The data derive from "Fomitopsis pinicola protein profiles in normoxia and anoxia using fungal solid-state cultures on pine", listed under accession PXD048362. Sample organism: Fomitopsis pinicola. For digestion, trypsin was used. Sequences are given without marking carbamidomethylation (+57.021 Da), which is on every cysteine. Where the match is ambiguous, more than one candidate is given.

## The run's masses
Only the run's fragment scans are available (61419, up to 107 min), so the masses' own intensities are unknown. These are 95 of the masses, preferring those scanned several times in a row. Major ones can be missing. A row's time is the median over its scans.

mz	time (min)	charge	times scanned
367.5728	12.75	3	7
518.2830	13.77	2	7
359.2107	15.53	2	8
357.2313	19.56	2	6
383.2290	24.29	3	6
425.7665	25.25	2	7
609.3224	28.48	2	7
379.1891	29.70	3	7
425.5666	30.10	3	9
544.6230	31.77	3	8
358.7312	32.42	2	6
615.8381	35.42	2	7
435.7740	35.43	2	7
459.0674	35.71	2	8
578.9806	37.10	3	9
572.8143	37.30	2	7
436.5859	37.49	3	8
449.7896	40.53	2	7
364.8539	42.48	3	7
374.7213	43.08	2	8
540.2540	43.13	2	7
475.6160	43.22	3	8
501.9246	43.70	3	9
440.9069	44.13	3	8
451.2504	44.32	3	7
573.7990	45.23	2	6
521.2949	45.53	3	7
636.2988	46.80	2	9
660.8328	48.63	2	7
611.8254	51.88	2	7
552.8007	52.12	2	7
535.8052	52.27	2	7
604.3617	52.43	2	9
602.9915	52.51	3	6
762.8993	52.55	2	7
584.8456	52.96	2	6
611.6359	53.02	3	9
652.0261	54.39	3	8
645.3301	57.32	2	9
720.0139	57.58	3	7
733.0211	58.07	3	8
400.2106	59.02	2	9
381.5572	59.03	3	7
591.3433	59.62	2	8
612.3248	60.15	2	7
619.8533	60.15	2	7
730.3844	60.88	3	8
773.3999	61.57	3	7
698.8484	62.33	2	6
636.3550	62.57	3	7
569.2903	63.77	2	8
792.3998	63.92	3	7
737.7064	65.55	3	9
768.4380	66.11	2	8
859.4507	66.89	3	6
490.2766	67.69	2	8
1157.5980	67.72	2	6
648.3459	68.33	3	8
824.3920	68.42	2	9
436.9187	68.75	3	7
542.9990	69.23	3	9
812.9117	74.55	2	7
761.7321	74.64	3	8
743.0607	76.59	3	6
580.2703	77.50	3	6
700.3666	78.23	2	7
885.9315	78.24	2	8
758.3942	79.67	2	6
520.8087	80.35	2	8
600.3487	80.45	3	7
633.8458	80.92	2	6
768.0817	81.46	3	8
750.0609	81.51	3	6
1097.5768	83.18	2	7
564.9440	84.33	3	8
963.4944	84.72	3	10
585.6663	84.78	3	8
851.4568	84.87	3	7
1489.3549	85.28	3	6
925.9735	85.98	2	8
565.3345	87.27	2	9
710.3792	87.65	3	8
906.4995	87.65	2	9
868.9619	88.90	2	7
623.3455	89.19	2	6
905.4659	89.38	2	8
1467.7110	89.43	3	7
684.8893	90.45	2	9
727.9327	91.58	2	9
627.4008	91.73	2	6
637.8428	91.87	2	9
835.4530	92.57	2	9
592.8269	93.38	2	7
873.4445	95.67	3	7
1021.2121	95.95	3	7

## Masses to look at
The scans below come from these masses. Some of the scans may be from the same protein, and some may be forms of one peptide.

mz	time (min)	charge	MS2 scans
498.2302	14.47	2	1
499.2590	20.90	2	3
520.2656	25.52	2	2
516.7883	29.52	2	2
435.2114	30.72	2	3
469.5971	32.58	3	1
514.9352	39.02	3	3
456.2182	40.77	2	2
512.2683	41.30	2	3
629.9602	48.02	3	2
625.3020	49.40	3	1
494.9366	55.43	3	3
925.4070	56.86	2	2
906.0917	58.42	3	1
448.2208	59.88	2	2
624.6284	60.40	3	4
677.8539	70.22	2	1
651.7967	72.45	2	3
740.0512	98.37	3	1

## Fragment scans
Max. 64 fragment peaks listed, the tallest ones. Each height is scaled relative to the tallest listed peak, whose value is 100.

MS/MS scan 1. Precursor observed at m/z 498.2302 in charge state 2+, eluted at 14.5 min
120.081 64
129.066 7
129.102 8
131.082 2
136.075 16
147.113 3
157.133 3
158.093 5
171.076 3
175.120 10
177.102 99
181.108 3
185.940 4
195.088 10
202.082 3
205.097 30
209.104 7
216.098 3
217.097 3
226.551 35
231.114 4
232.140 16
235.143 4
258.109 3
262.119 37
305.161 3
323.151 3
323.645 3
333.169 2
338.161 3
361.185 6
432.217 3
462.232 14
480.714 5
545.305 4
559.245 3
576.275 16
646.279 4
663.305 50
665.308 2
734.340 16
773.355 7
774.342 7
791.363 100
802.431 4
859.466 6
Marked peaks:
120.08 → imm. F
129.07 → internal GA
158.09 → y1-NH3+
175.12 → y1+
177.10 → a2+
202.08 → internal SN
205.10 → b2+
216.10 → internal NT
232.14 → y2+
262.12 → b3+
323.15 → y6-H2O++
323.65 → y6-NH3++
361.19 → y3+
462.23 → y4+
559.25 → y5-NH3+
576.28 → y5+
646.28 → y6-NH3+
663.31 → y6+
734.34 → y7+
773.36 → y8-H2O+
774.34 → y8-NH3+
791.36 → y8+
Putative peptide: GFGASNTEGR
Estimated probability: 99%
Close rivals: none found
Protein: Phosphotransferase (FOMPIDRAFT_1023050, S8EAM8, Fomitopsis schrenkii)

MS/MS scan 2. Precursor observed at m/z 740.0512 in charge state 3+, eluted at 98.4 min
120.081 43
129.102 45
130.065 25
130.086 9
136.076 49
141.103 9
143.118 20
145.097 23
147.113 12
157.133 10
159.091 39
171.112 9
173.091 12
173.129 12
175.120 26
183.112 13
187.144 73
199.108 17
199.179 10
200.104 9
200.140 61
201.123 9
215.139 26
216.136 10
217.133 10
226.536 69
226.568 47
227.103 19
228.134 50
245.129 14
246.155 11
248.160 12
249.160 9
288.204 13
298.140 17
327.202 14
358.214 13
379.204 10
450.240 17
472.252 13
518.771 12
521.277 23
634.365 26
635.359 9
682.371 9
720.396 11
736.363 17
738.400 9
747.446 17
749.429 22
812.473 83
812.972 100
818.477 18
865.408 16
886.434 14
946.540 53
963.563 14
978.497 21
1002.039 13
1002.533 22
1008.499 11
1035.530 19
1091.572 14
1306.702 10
Marked peaks:
129.10 → y1-H2O+
130.09 → y1-NH3+
147.11 → y1+
200.10 → internal GAA
200.14 → a2+
228.13 → b2+
248.16 → y2+
327.20 → b3+
379.20 → y3+
450.24 → y4+
521.28 → y5+
634.37 → y6+
747.45 → y7+
818.48 → y8+
946.54 → y10+
Putative peptide: NIVTTNAEDGSGIGAAIIAAMTK
Estimated probability: 99%
Close rivals: none found
Protein: Phosphotransferase (FOMPIDRAFT_1023050, S8EAM8, Fomitopsis schrenkii)

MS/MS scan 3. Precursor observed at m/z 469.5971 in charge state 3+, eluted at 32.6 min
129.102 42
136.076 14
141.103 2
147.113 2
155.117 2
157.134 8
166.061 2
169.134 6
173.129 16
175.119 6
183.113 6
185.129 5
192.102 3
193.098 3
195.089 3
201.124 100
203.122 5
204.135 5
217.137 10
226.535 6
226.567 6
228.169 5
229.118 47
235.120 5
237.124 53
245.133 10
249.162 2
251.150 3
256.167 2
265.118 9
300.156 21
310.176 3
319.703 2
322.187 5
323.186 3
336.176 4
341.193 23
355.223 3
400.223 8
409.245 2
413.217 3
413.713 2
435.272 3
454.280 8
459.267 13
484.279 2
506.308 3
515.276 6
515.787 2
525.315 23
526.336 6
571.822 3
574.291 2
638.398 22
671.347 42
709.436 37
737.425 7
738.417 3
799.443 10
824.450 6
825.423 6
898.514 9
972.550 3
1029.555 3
Marked peaks:
173.13 → a2+
175.12 → y1+
183.11 → b2-H2O+
201.12 → b2+
972.55 → y8+
Putative peptide: TVPHTVQIENIR
Estimated probability: 40%
Close rivals: none found
Protein: Methyltransferase (FOMPIDRAFT_1156614, S8G2A2, Fomitopsis schrenkii), if the peptide is right
Further peaks fit a co-eluting peptide: DLALAIHGK, 2+, precursor 469.28. Ions: y1+ 147.11, y2+ 204.14, b2+ 229.12, b3+ 300.16, y3+ 341.19, y4+ 454.28, b5+ 484.28, y5+ 525.32, y6+ 638.40, y7+ 709.44

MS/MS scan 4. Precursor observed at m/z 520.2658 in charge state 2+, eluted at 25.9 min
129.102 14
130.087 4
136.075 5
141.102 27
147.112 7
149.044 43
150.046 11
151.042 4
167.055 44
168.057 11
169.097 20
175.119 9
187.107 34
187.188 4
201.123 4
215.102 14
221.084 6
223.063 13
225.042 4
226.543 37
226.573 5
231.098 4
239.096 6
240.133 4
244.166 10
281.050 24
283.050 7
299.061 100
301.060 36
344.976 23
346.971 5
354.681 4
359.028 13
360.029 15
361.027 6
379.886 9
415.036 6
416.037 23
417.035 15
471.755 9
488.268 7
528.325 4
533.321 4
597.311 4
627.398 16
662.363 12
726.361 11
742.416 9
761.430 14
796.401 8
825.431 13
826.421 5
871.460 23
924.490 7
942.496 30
Marked peaks:
129.10 → y1-H2O+
130.09 → y1-NH3+
147.11 → y1+
187.11 → a2+
215.10 → b2+
354.68 → y5-H2O++
488.27 → precursor-CH4SO++
533.32 → y4-CH4SO+
597.31 → y4+
662.36 → y5-CH4SO+
726.36 → y5+
761.43 → y6-CH4SO+
825.43 → y6+
924.49 → y7+
Putative peptide: DVVEM[Oxidation]FRK
Estimated probability: 90%
Close rivals: none found
Protein: Phosphotransferase (FOMPIDRAFT_1023050, S8EAM8, Fomitopsis schrenkii)

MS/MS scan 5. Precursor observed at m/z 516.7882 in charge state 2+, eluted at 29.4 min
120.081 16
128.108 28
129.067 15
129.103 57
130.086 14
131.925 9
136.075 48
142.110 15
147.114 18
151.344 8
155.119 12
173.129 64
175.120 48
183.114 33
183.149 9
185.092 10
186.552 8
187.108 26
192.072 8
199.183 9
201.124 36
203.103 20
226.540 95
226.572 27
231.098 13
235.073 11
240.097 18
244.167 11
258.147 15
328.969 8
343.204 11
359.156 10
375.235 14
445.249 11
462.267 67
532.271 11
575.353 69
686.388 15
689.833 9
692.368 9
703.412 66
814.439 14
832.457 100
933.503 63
Marked peaks:
173.13 → a2+
175.12 → y1+
183.11 → b2-H2O+
201.12 → b2+
203.10 → internal TE-CO
231.10 → internal TE
343.20 → y6-H2O++
359.16 → internal TEQ
375.24 → y3+
462.27 → y4+
575.35 → y5+
686.39 → y6-NH3+
703.41 → y6+
814.44 → y7-H2O+
832.46 → y7+
933.50 → y8+
Putative peptide: VTEQLSSLR
Estimated probability: 99%
Close rivals: none found
Protein: MPN domain-containing protein (FOMPIDRAFT_1019454, S8DW98, Fomitopsis schrenkii)

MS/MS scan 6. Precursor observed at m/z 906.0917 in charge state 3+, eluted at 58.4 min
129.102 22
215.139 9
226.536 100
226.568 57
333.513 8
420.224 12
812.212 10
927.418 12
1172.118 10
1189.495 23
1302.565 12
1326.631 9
Marked peaks:
129.10 → y1-H2O+
215.14 → b2+
420.22 → y3+
927.42 → y7+
1189.50 → y9+
1302.57 → y10+
Putative peptide: LTEEQKQEDGQKLFDFCAECLK
Estimated probability: 60%
Close rivals: none found
Protein: Phosphotransferase (FOMPIDRAFT_1023050, S8EAM8, Fomitopsis schrenkii), if the peptide is right

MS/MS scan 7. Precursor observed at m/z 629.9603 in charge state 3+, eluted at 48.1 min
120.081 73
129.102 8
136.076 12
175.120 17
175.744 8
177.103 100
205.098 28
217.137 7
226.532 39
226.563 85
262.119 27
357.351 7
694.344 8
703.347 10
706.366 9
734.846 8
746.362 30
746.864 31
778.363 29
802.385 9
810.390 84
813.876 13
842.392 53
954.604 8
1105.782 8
Against scan 1, this peptide measures about 892.41 Da heavier. Shared peaks include that scan's b2+, b3+ and y1+.
Marked peaks:
120.08 → imm. F
175.12 → y1+
177.10 → a2+
205.10 → b2+
262.12 → b3+
734.85 → y12++
746.36 → y13-CH4SO++
746.86 → y13-CH4SO++ iso1
778.36 → y13++
810.39 → y15-CH4SO++
813.88 → y14++
842.39 → y15++
Putative peptide: GFGASNTEGRDVVEM[Oxidation]FR
Estimated probability: 90%
Close rivals: none found
Protein: Phosphotransferase (FOMPIDRAFT_1023050, S8EAM8, Fomitopsis schrenkii)

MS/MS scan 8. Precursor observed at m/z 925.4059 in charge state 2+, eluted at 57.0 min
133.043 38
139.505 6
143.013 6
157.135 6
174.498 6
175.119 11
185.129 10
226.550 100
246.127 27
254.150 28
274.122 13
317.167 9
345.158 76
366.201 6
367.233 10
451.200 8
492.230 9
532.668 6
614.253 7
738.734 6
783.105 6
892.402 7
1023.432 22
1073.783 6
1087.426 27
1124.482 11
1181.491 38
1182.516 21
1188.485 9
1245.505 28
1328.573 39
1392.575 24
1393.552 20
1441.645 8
Marked peaks:
133.04 → imm. C(cam)
157.14 → a2+
175.12 → y1+
185.13 → b2+
317.17 → a3+
345.16 → b3+
451.20 → y3+
492.23 → internal ACIF
614.25 → y4+
1023.43 → y9-CH4SO+
1087.43 → y9+
1124.48 → y10-CH4SO+
1188.49 → y10+
1245.51 → y11+
1328.57 → y12-CH4SO+
1392.58 → y12+
Putative peptide: IACIFGTGCNAAYM[Oxidation]ER
Estimated probability: 99%
Close rivals: none found
Protein: Phosphotransferase (FOMPIDRAFT_1023050, S8EAM8, Fomitopsis schrenkii)

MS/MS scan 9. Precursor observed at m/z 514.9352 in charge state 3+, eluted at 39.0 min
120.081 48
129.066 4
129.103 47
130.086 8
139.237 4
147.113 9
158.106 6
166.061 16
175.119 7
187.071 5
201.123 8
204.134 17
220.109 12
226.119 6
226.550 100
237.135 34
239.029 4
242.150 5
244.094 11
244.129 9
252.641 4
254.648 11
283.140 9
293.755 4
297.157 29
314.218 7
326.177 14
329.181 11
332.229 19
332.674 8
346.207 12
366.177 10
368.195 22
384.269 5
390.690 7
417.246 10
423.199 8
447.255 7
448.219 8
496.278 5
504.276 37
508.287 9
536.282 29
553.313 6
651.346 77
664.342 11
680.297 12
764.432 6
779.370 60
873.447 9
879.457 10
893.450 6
Marked peaks:
120.08 → imm. F
129.10 → y1-H2O+
130.09 → y1-NH3+
147.11 → y1+
158.11 → y3-NH3++
187.07 → internal EG
204.13 → y2+
237.14 → b2+
242.15 → internal LQ
244.09 → internal QD
244.13 → y5-NH3++
252.64 → y5++
314.22 → y3-H2O+
326.18 → y6++
332.23 → y3+
332.67 → b6++
366.18 → b3+
423.20 → b4+
447.26 → y4+
448.22 → internal FGDK
504.28 → y5+
508.29 → a5+
536.28 → b5+
651.35 → y6+
664.34 → b6+
764.43 → y7+
779.37 → b7+
879.46 → y8+
Putative peptide: VHEGLQDIFGDKGK
Estimated probability: 99%
Close rivals: none found
Protein: Phosphotransferase (FOMPIDRAFT_1023050, S8EAM8, Fomitopsis schrenkii)

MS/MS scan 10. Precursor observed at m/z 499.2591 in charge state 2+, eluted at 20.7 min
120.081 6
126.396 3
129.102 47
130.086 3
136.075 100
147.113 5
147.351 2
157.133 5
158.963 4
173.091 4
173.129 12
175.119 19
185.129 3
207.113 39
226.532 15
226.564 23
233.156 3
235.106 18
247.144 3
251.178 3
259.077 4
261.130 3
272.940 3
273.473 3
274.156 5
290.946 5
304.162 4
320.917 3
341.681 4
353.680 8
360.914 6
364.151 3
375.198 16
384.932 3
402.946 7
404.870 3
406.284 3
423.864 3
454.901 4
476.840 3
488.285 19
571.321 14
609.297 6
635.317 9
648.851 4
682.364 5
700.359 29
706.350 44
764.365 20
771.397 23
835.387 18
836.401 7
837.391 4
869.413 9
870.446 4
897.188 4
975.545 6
Marked peaks:
120.08 → imm. F
136.08 → imm. Y
175.12 → y1+
274.16 → b2-H2O+
304.16 → y2+
353.68 → y6++
375.20 → y3+
609.30 → y5+
706.35 → y6+
869.41 → y7+
Putative peptide: KYPSFAER
Estimated probability: 99%
Close rivals: none found
Protein: Phosphotransferase (FOMPIDRAFT_1023050, S8EAM8, Fomitopsis schrenkii)

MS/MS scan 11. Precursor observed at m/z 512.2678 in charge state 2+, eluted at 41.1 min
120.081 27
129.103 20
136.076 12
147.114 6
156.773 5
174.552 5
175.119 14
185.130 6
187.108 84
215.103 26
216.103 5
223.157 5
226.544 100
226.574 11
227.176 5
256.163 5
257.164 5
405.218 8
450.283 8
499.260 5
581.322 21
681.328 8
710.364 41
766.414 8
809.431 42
Against scan 4, this peptide measures about 16.00 Da lighter. Recurring here: scan 4's b2+ and y1+. Shifted by that mass: scan 4's y4+ to 581.32, y5+ to 710.36, y6+ to 809.43.
Marked peaks:
120.08 → imm. F
129.10 → y1-H2O+
147.11 → y1+
187.11 → a2+
215.10 → b2+
405.22 → y6++
450.28 → y3+
581.32 → y4+
710.36 → y5+
809.43 → y6+
Putative peptide: DVVEMFRK
Estimated probability: 99%
Close rivals: none found
Protein: Phosphotransferase (FOMPIDRAFT_1023050, S8EAM8, Fomitopsis schrenkii)

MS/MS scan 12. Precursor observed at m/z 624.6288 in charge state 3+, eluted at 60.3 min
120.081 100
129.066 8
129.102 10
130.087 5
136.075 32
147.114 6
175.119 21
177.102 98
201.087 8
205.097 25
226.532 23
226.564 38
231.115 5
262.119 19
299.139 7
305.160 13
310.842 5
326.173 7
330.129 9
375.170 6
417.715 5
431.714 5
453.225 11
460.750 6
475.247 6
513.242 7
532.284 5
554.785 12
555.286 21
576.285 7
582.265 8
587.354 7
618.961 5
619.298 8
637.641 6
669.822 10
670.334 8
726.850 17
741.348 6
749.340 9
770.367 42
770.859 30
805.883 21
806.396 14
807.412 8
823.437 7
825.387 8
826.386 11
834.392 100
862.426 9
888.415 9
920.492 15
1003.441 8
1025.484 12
Compared with scan 7, this peptide measures about 15.99 Da lighter. The peaks in common include scan 7's b2+, b3+ and y1+. Shifted by that mass, divided by the ion's charge: scan 7's y12++ to 726.85, y13++ to 770.37, y14++ to 805.88, y15++ to 834.39.
Marked peaks:
120.08 → imm. F
129.07 → internal GA
175.12 → y1+
177.10 → a2+
205.10 → b2+
262.12 → b3+
305.16 → y2-NH3+
453.23 → y3+
554.79 → y9++
582.27 → y4+
618.96 → precursor-NH3+++
619.30 → y10++
669.82 → y11++
726.85 → y12++
770.37 → y13++
805.88 → y14++
825.39 → y15-H2O++
834.39 → y15++
Putative peptide: GFGASNTEGRDVVEMFR
Estimated probability: 99%
Close rivals: none found
Protein: Phosphotransferase (FOMPIDRAFT_1023050, S8EAM8, Fomitopsis schrenkii)

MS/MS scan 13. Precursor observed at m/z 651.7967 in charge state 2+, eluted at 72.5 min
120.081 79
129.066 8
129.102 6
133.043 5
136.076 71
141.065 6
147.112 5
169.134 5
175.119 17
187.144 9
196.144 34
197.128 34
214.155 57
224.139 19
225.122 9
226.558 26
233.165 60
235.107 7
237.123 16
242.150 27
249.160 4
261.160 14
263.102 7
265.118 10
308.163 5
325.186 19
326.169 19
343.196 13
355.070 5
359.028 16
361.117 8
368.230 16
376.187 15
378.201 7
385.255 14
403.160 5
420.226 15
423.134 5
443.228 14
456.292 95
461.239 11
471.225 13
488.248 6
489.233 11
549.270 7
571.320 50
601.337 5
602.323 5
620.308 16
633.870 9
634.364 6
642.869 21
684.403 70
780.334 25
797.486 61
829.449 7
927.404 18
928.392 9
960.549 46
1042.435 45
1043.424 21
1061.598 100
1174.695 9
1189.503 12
Marked peaks:
120.08 → imm. F
129.10 → y1-H2O+
133.04 → imm. C(cam)
147.11 → y1+
233.17 → a2+
261.16 → b2+
361.12 → internal CAE
376.19 → b3+
420.23 → y3+
423.13 → internal DFC
549.27 → y4+
620.31 → y5+
780.33 → y6+
927.40 → y7+
1042.44 → y8+
1189.50 → y9+
Putative peptide: LFDFCAECLK
Estimated probability: 99%
Close rivals: none found
Protein: Phosphotransferase (FOMPIDRAFT_1023050, S8EAM8, Fomitopsis schrenkii)
Further peaks fit a co-eluting peptide: QLTYLIDAPLR, 2+, precursor 651.87. Ions: y1+ 175.12, b2+ 242.15, b3+ 343.20, y3+ 385.26, y4+ 456.29, y5+ 571.32, y6+ 684.40, y7+ 797.49, y8+ 960.55, y9+ 1061.60

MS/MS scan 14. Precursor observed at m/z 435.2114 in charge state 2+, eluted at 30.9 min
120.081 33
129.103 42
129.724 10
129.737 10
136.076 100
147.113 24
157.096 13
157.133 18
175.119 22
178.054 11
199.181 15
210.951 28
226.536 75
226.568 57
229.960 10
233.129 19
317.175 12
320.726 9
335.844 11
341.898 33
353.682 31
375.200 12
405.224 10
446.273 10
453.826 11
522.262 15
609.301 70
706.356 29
Against scan 10, the neutral mass is about 128.10 Da lighter. Recurring here: that scan's y1+, y3+, y5+, y6+ and y6++.
Marked peaks:
120.08 → imm. F
136.08 → imm. Y
175.12 → y1+
233.13 → a2+
353.68 → y6++
375.20 → y3+
609.30 → y5+
706.36 → y6+
Putative peptide: YPSFAER
Estimated probability: 98%
Close rivals: none found
Protein: Phosphotransferase (FOMPIDRAFT_1023050, S8EAM8, Fomitopsis schrenkii)

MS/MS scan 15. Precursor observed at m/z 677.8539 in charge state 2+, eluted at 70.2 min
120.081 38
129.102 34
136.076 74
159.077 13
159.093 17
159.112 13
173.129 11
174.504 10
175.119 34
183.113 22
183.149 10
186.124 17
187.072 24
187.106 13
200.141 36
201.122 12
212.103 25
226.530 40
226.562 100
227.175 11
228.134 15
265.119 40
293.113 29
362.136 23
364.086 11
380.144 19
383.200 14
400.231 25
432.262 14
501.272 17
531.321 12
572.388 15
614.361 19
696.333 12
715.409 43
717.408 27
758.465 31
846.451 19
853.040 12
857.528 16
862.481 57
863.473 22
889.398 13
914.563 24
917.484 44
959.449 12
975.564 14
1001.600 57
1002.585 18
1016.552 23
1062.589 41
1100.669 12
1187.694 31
Marked peaks:
120.08 → imm. F
136.08 → imm. Y
175.12 → y1+
265.12 → a2+
293.11 → b2+
362.14 → b3-H2O+
380.14 → b3+
383.20 → y3-NH3+
400.23 → y3+
501.27 → y4+
614.36 → y5+
715.41 → y6+
862.48 → y7+
975.56 → y8+
1062.59 → y9+
Putative peptide: YESLFTLTPQR
Estimated probability: 99%
Close rivals: none found
Protein: Phosphotransferase (FOMPIDRAFT_1023050, S8EAM8, Fomitopsis schrenkii)
Further peaks fit a co-eluting peptide: QVGEAASAMSVSGVWGVIKR, 3+, precursor 678.03. Ions: b2+ 228.13, y5+ 572.39, y6+ 758.47, y8+ 914.56, y11+ 1187.69

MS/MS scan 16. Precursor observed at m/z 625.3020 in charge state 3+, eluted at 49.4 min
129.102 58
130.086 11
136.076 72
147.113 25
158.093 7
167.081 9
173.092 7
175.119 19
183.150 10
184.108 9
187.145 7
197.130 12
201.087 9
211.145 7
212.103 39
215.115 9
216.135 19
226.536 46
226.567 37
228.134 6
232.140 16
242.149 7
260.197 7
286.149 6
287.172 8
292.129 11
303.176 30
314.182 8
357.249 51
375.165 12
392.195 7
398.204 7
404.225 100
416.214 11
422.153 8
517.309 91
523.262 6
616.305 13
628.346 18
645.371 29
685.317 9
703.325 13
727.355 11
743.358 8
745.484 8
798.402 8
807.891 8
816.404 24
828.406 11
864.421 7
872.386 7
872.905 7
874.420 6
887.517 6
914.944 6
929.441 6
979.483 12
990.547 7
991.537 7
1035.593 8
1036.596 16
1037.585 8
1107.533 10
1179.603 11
Marked peaks:
136.08 → imm. Y
158.09 → y1-NH3+
175.12 → y1+
215.12 → y2-NH3+
232.14 → y2+
287.17 → a3+
523.26 → y4+
616.31 → b6+
727.36 → y6+
828.41 → y7+
929.44 → y8+
Putative peptide: GKEDSVTLDTTGFQYGR
Estimated probability: 90%
Close rivals: none found
Protein: Methyltransferase (FOMPIDRAFT_1156614, S8G2A2, Fomitopsis schrenkii)

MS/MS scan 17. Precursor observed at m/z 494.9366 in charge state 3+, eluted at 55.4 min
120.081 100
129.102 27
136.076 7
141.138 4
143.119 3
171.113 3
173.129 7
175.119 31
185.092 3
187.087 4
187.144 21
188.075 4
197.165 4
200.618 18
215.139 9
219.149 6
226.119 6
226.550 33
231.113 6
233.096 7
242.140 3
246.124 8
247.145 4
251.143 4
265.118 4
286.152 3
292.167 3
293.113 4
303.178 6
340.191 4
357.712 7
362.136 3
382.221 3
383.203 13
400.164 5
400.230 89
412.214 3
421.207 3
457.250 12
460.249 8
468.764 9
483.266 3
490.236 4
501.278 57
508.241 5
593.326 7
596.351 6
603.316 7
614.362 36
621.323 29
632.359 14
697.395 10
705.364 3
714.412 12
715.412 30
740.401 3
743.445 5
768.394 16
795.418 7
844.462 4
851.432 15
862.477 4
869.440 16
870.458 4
Compared with scan 15, the neutral mass is about 128.09 Da heavier. Recurring here: that scan's y1+, y3+, y4+, y5+, y6+ and y7+. Moved by the same mass: scan 15's b2+ to 421.21 (b3+ here), b3+ to 508.24 (b4+ here).
Marked peaks:
120.08 → imm. F
136.08 → imm. Y
175.12 → y1+
187.14 → internal TL-CO
200.62 → y3++
215.14 → internal TL
226.12 → internal PQ
242.14 → y4-H2O++
251.14 → y4++
265.12 → internal YE-CO
286.15 → y2-NH3+
292.17 → b2+
293.11 → internal YE
303.18 → y2+
382.22 → y3-H2O+
383.20 → y3-NH3+
400.23 → y3+
421.21 → b3+
483.27 → y4-H2O+
490.24 → b4-H2O+
501.28 → y4+
508.24 → b4+
593.33 → a5+
596.35 → y5-H2O+
603.32 → b5-H2O+
614.36 → y5+
621.32 → b5+
697.40 → y6-H2O+
715.41 → y6+
740.40 → a6+
768.39 → b6+
844.46 → y7-H2O+
851.43 → b7-H2O+
862.48 → y7+
869.44 → b7+
Putative peptide: KYESLFTLTPQR
Estimated probability: 99%
Close rivals: none found
Protein: Phosphotransferase (FOMPIDRAFT_1023050, S8EAM8, Fomitopsis schrenkii)

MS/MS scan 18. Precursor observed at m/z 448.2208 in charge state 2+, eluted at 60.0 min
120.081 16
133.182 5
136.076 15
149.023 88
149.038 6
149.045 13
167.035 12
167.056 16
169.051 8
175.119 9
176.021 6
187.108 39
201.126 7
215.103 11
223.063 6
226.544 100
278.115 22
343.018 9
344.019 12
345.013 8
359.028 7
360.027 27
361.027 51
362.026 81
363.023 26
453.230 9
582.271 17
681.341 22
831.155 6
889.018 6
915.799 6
Against scan 11, this peptide measures about 128.09 Da lighter. Recurring here: scan 11's b2+. Moved by the same mass: scan 11's y4+ to 453.23 (y3+ here), y5+ to 582.27 (y4+ here), y6+ to 681.34 (y5+ here).
Marked peaks:
120.08 → imm. F
175.12 → y1+
187.11 → a2+
215.10 → b2+
453.23 → y3+
582.27 → y4+
681.34 → y5+
Putative peptide: DVVEMFR
Estimated probability: 95%
Close rivals: none found
Protein: Phosphotransferase (FOMPIDRAFT_1023050, S8EAM8, Fomitopsis schrenkii)

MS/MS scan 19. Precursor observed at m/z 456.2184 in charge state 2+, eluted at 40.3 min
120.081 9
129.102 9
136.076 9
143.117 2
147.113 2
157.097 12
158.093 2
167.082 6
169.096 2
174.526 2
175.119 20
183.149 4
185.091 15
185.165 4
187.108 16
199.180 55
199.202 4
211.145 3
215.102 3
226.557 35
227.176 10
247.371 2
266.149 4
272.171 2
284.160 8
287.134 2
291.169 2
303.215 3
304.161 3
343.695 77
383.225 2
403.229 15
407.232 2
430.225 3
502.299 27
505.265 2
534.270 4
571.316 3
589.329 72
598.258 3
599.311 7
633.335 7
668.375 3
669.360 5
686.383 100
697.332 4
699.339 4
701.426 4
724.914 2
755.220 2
Against scan 18, the neutral mass is about 16.00 Da heavier. Shared peaks include that scan's b2+ and y1+. Shifted by that mass: that scan's y4+ to 598.26, y5+ to 697.33.
Marked peaks:
120.08 → imm. F
158.09 → y1-NH3+
175.12 → y1+
187.11 → a2+
215.10 → b2+
534.27 → y4-CH4SO+
598.26 → y4+
633.34 → y5-CH4SO+
697.33 → y5+
Putative peptide: DVVEM[Oxidation]FR
Estimated probability: 90%
Close rivals: none found
Protein: Phosphotransferase (FOMPIDRAFT_1023050, S8EAM8, Fomitopsis schrenkii)
Further peaks fit a co-eluting peptide: LLPSVVER, 2+, precursor 456.78. Ions: b2+ 227.18, y2+ 304.16, y3+ 403.23, y4+ 502.30, y5+ 589.33, y6+ 686.38

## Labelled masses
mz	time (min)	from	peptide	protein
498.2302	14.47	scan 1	GFGASNTEGR	Phosphotransferase (S8EAM8)
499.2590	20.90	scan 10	KYPSFAER	Phosphotransferase (S8EAM8)
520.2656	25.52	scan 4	DVVEM[Oxidation]FRK	Phosphotransferase (S8EAM8)
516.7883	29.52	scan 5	VTEQLSSLR	MPN domain-containing protein (S8DW98)
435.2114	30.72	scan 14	YPSFAER	Phosphotransferase (S8EAM8)
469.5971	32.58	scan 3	TVPHTVQIENIR (only a guess)	Methyltransferase (S8G2A2), if the peptide is right
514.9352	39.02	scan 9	VHEGLQDIFGDKGK	Phosphotransferase (S8EAM8)
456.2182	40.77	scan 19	DVVEM[Oxidation]FR	Phosphotransferase (S8EAM8)
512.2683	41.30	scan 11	DVVEMFRK	Phosphotransferase (S8EAM8)
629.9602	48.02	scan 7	GFGASNTEGRDVVEM[Oxidation]FR	Phosphotransferase (S8EAM8)
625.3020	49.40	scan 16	GKEDSVTLDTTGFQYGR	Methyltransferase (S8G2A2)
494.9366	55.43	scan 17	KYESLFTLTPQR	Phosphotransferase (S8EAM8)
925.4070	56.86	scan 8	IACIFGTGCNAAYM[Oxidation]ER	Phosphotransferase (S8EAM8)
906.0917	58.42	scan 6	LTEEQKQEDGQKLFDFCAECLK (uncertain)	Phosphotransferase (S8EAM8), if the peptide is right
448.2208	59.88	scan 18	DVVEMFR	Phosphotransferase (S8EAM8)
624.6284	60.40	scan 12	GFGASNTEGRDVVEMFR	Phosphotransferase (S8EAM8)
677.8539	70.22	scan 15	YESLFTLTPQR	Phosphotransferase (S8EAM8)
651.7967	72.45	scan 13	LFDFCAECLK	Phosphotransferase (S8EAM8)
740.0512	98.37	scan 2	NIVTTNAEDGSGIGAAIIAAMTK	Phosphotransferase (S8EAM8)

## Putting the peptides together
- Scans 1, 2, 4, 7, 8, 9, 10, 11, 12, 13, 14, 15, 17, 18 and 19: 12 peptides of Phosphotransferase (FOMPIDRAFT_1023050, S8EAM8, Fomitopsis schrenkii). These scans cover residues 45-56, 142-151, 195-212, 246-261 and 441-485 of its 496 residues. Scan 6 may belong here too.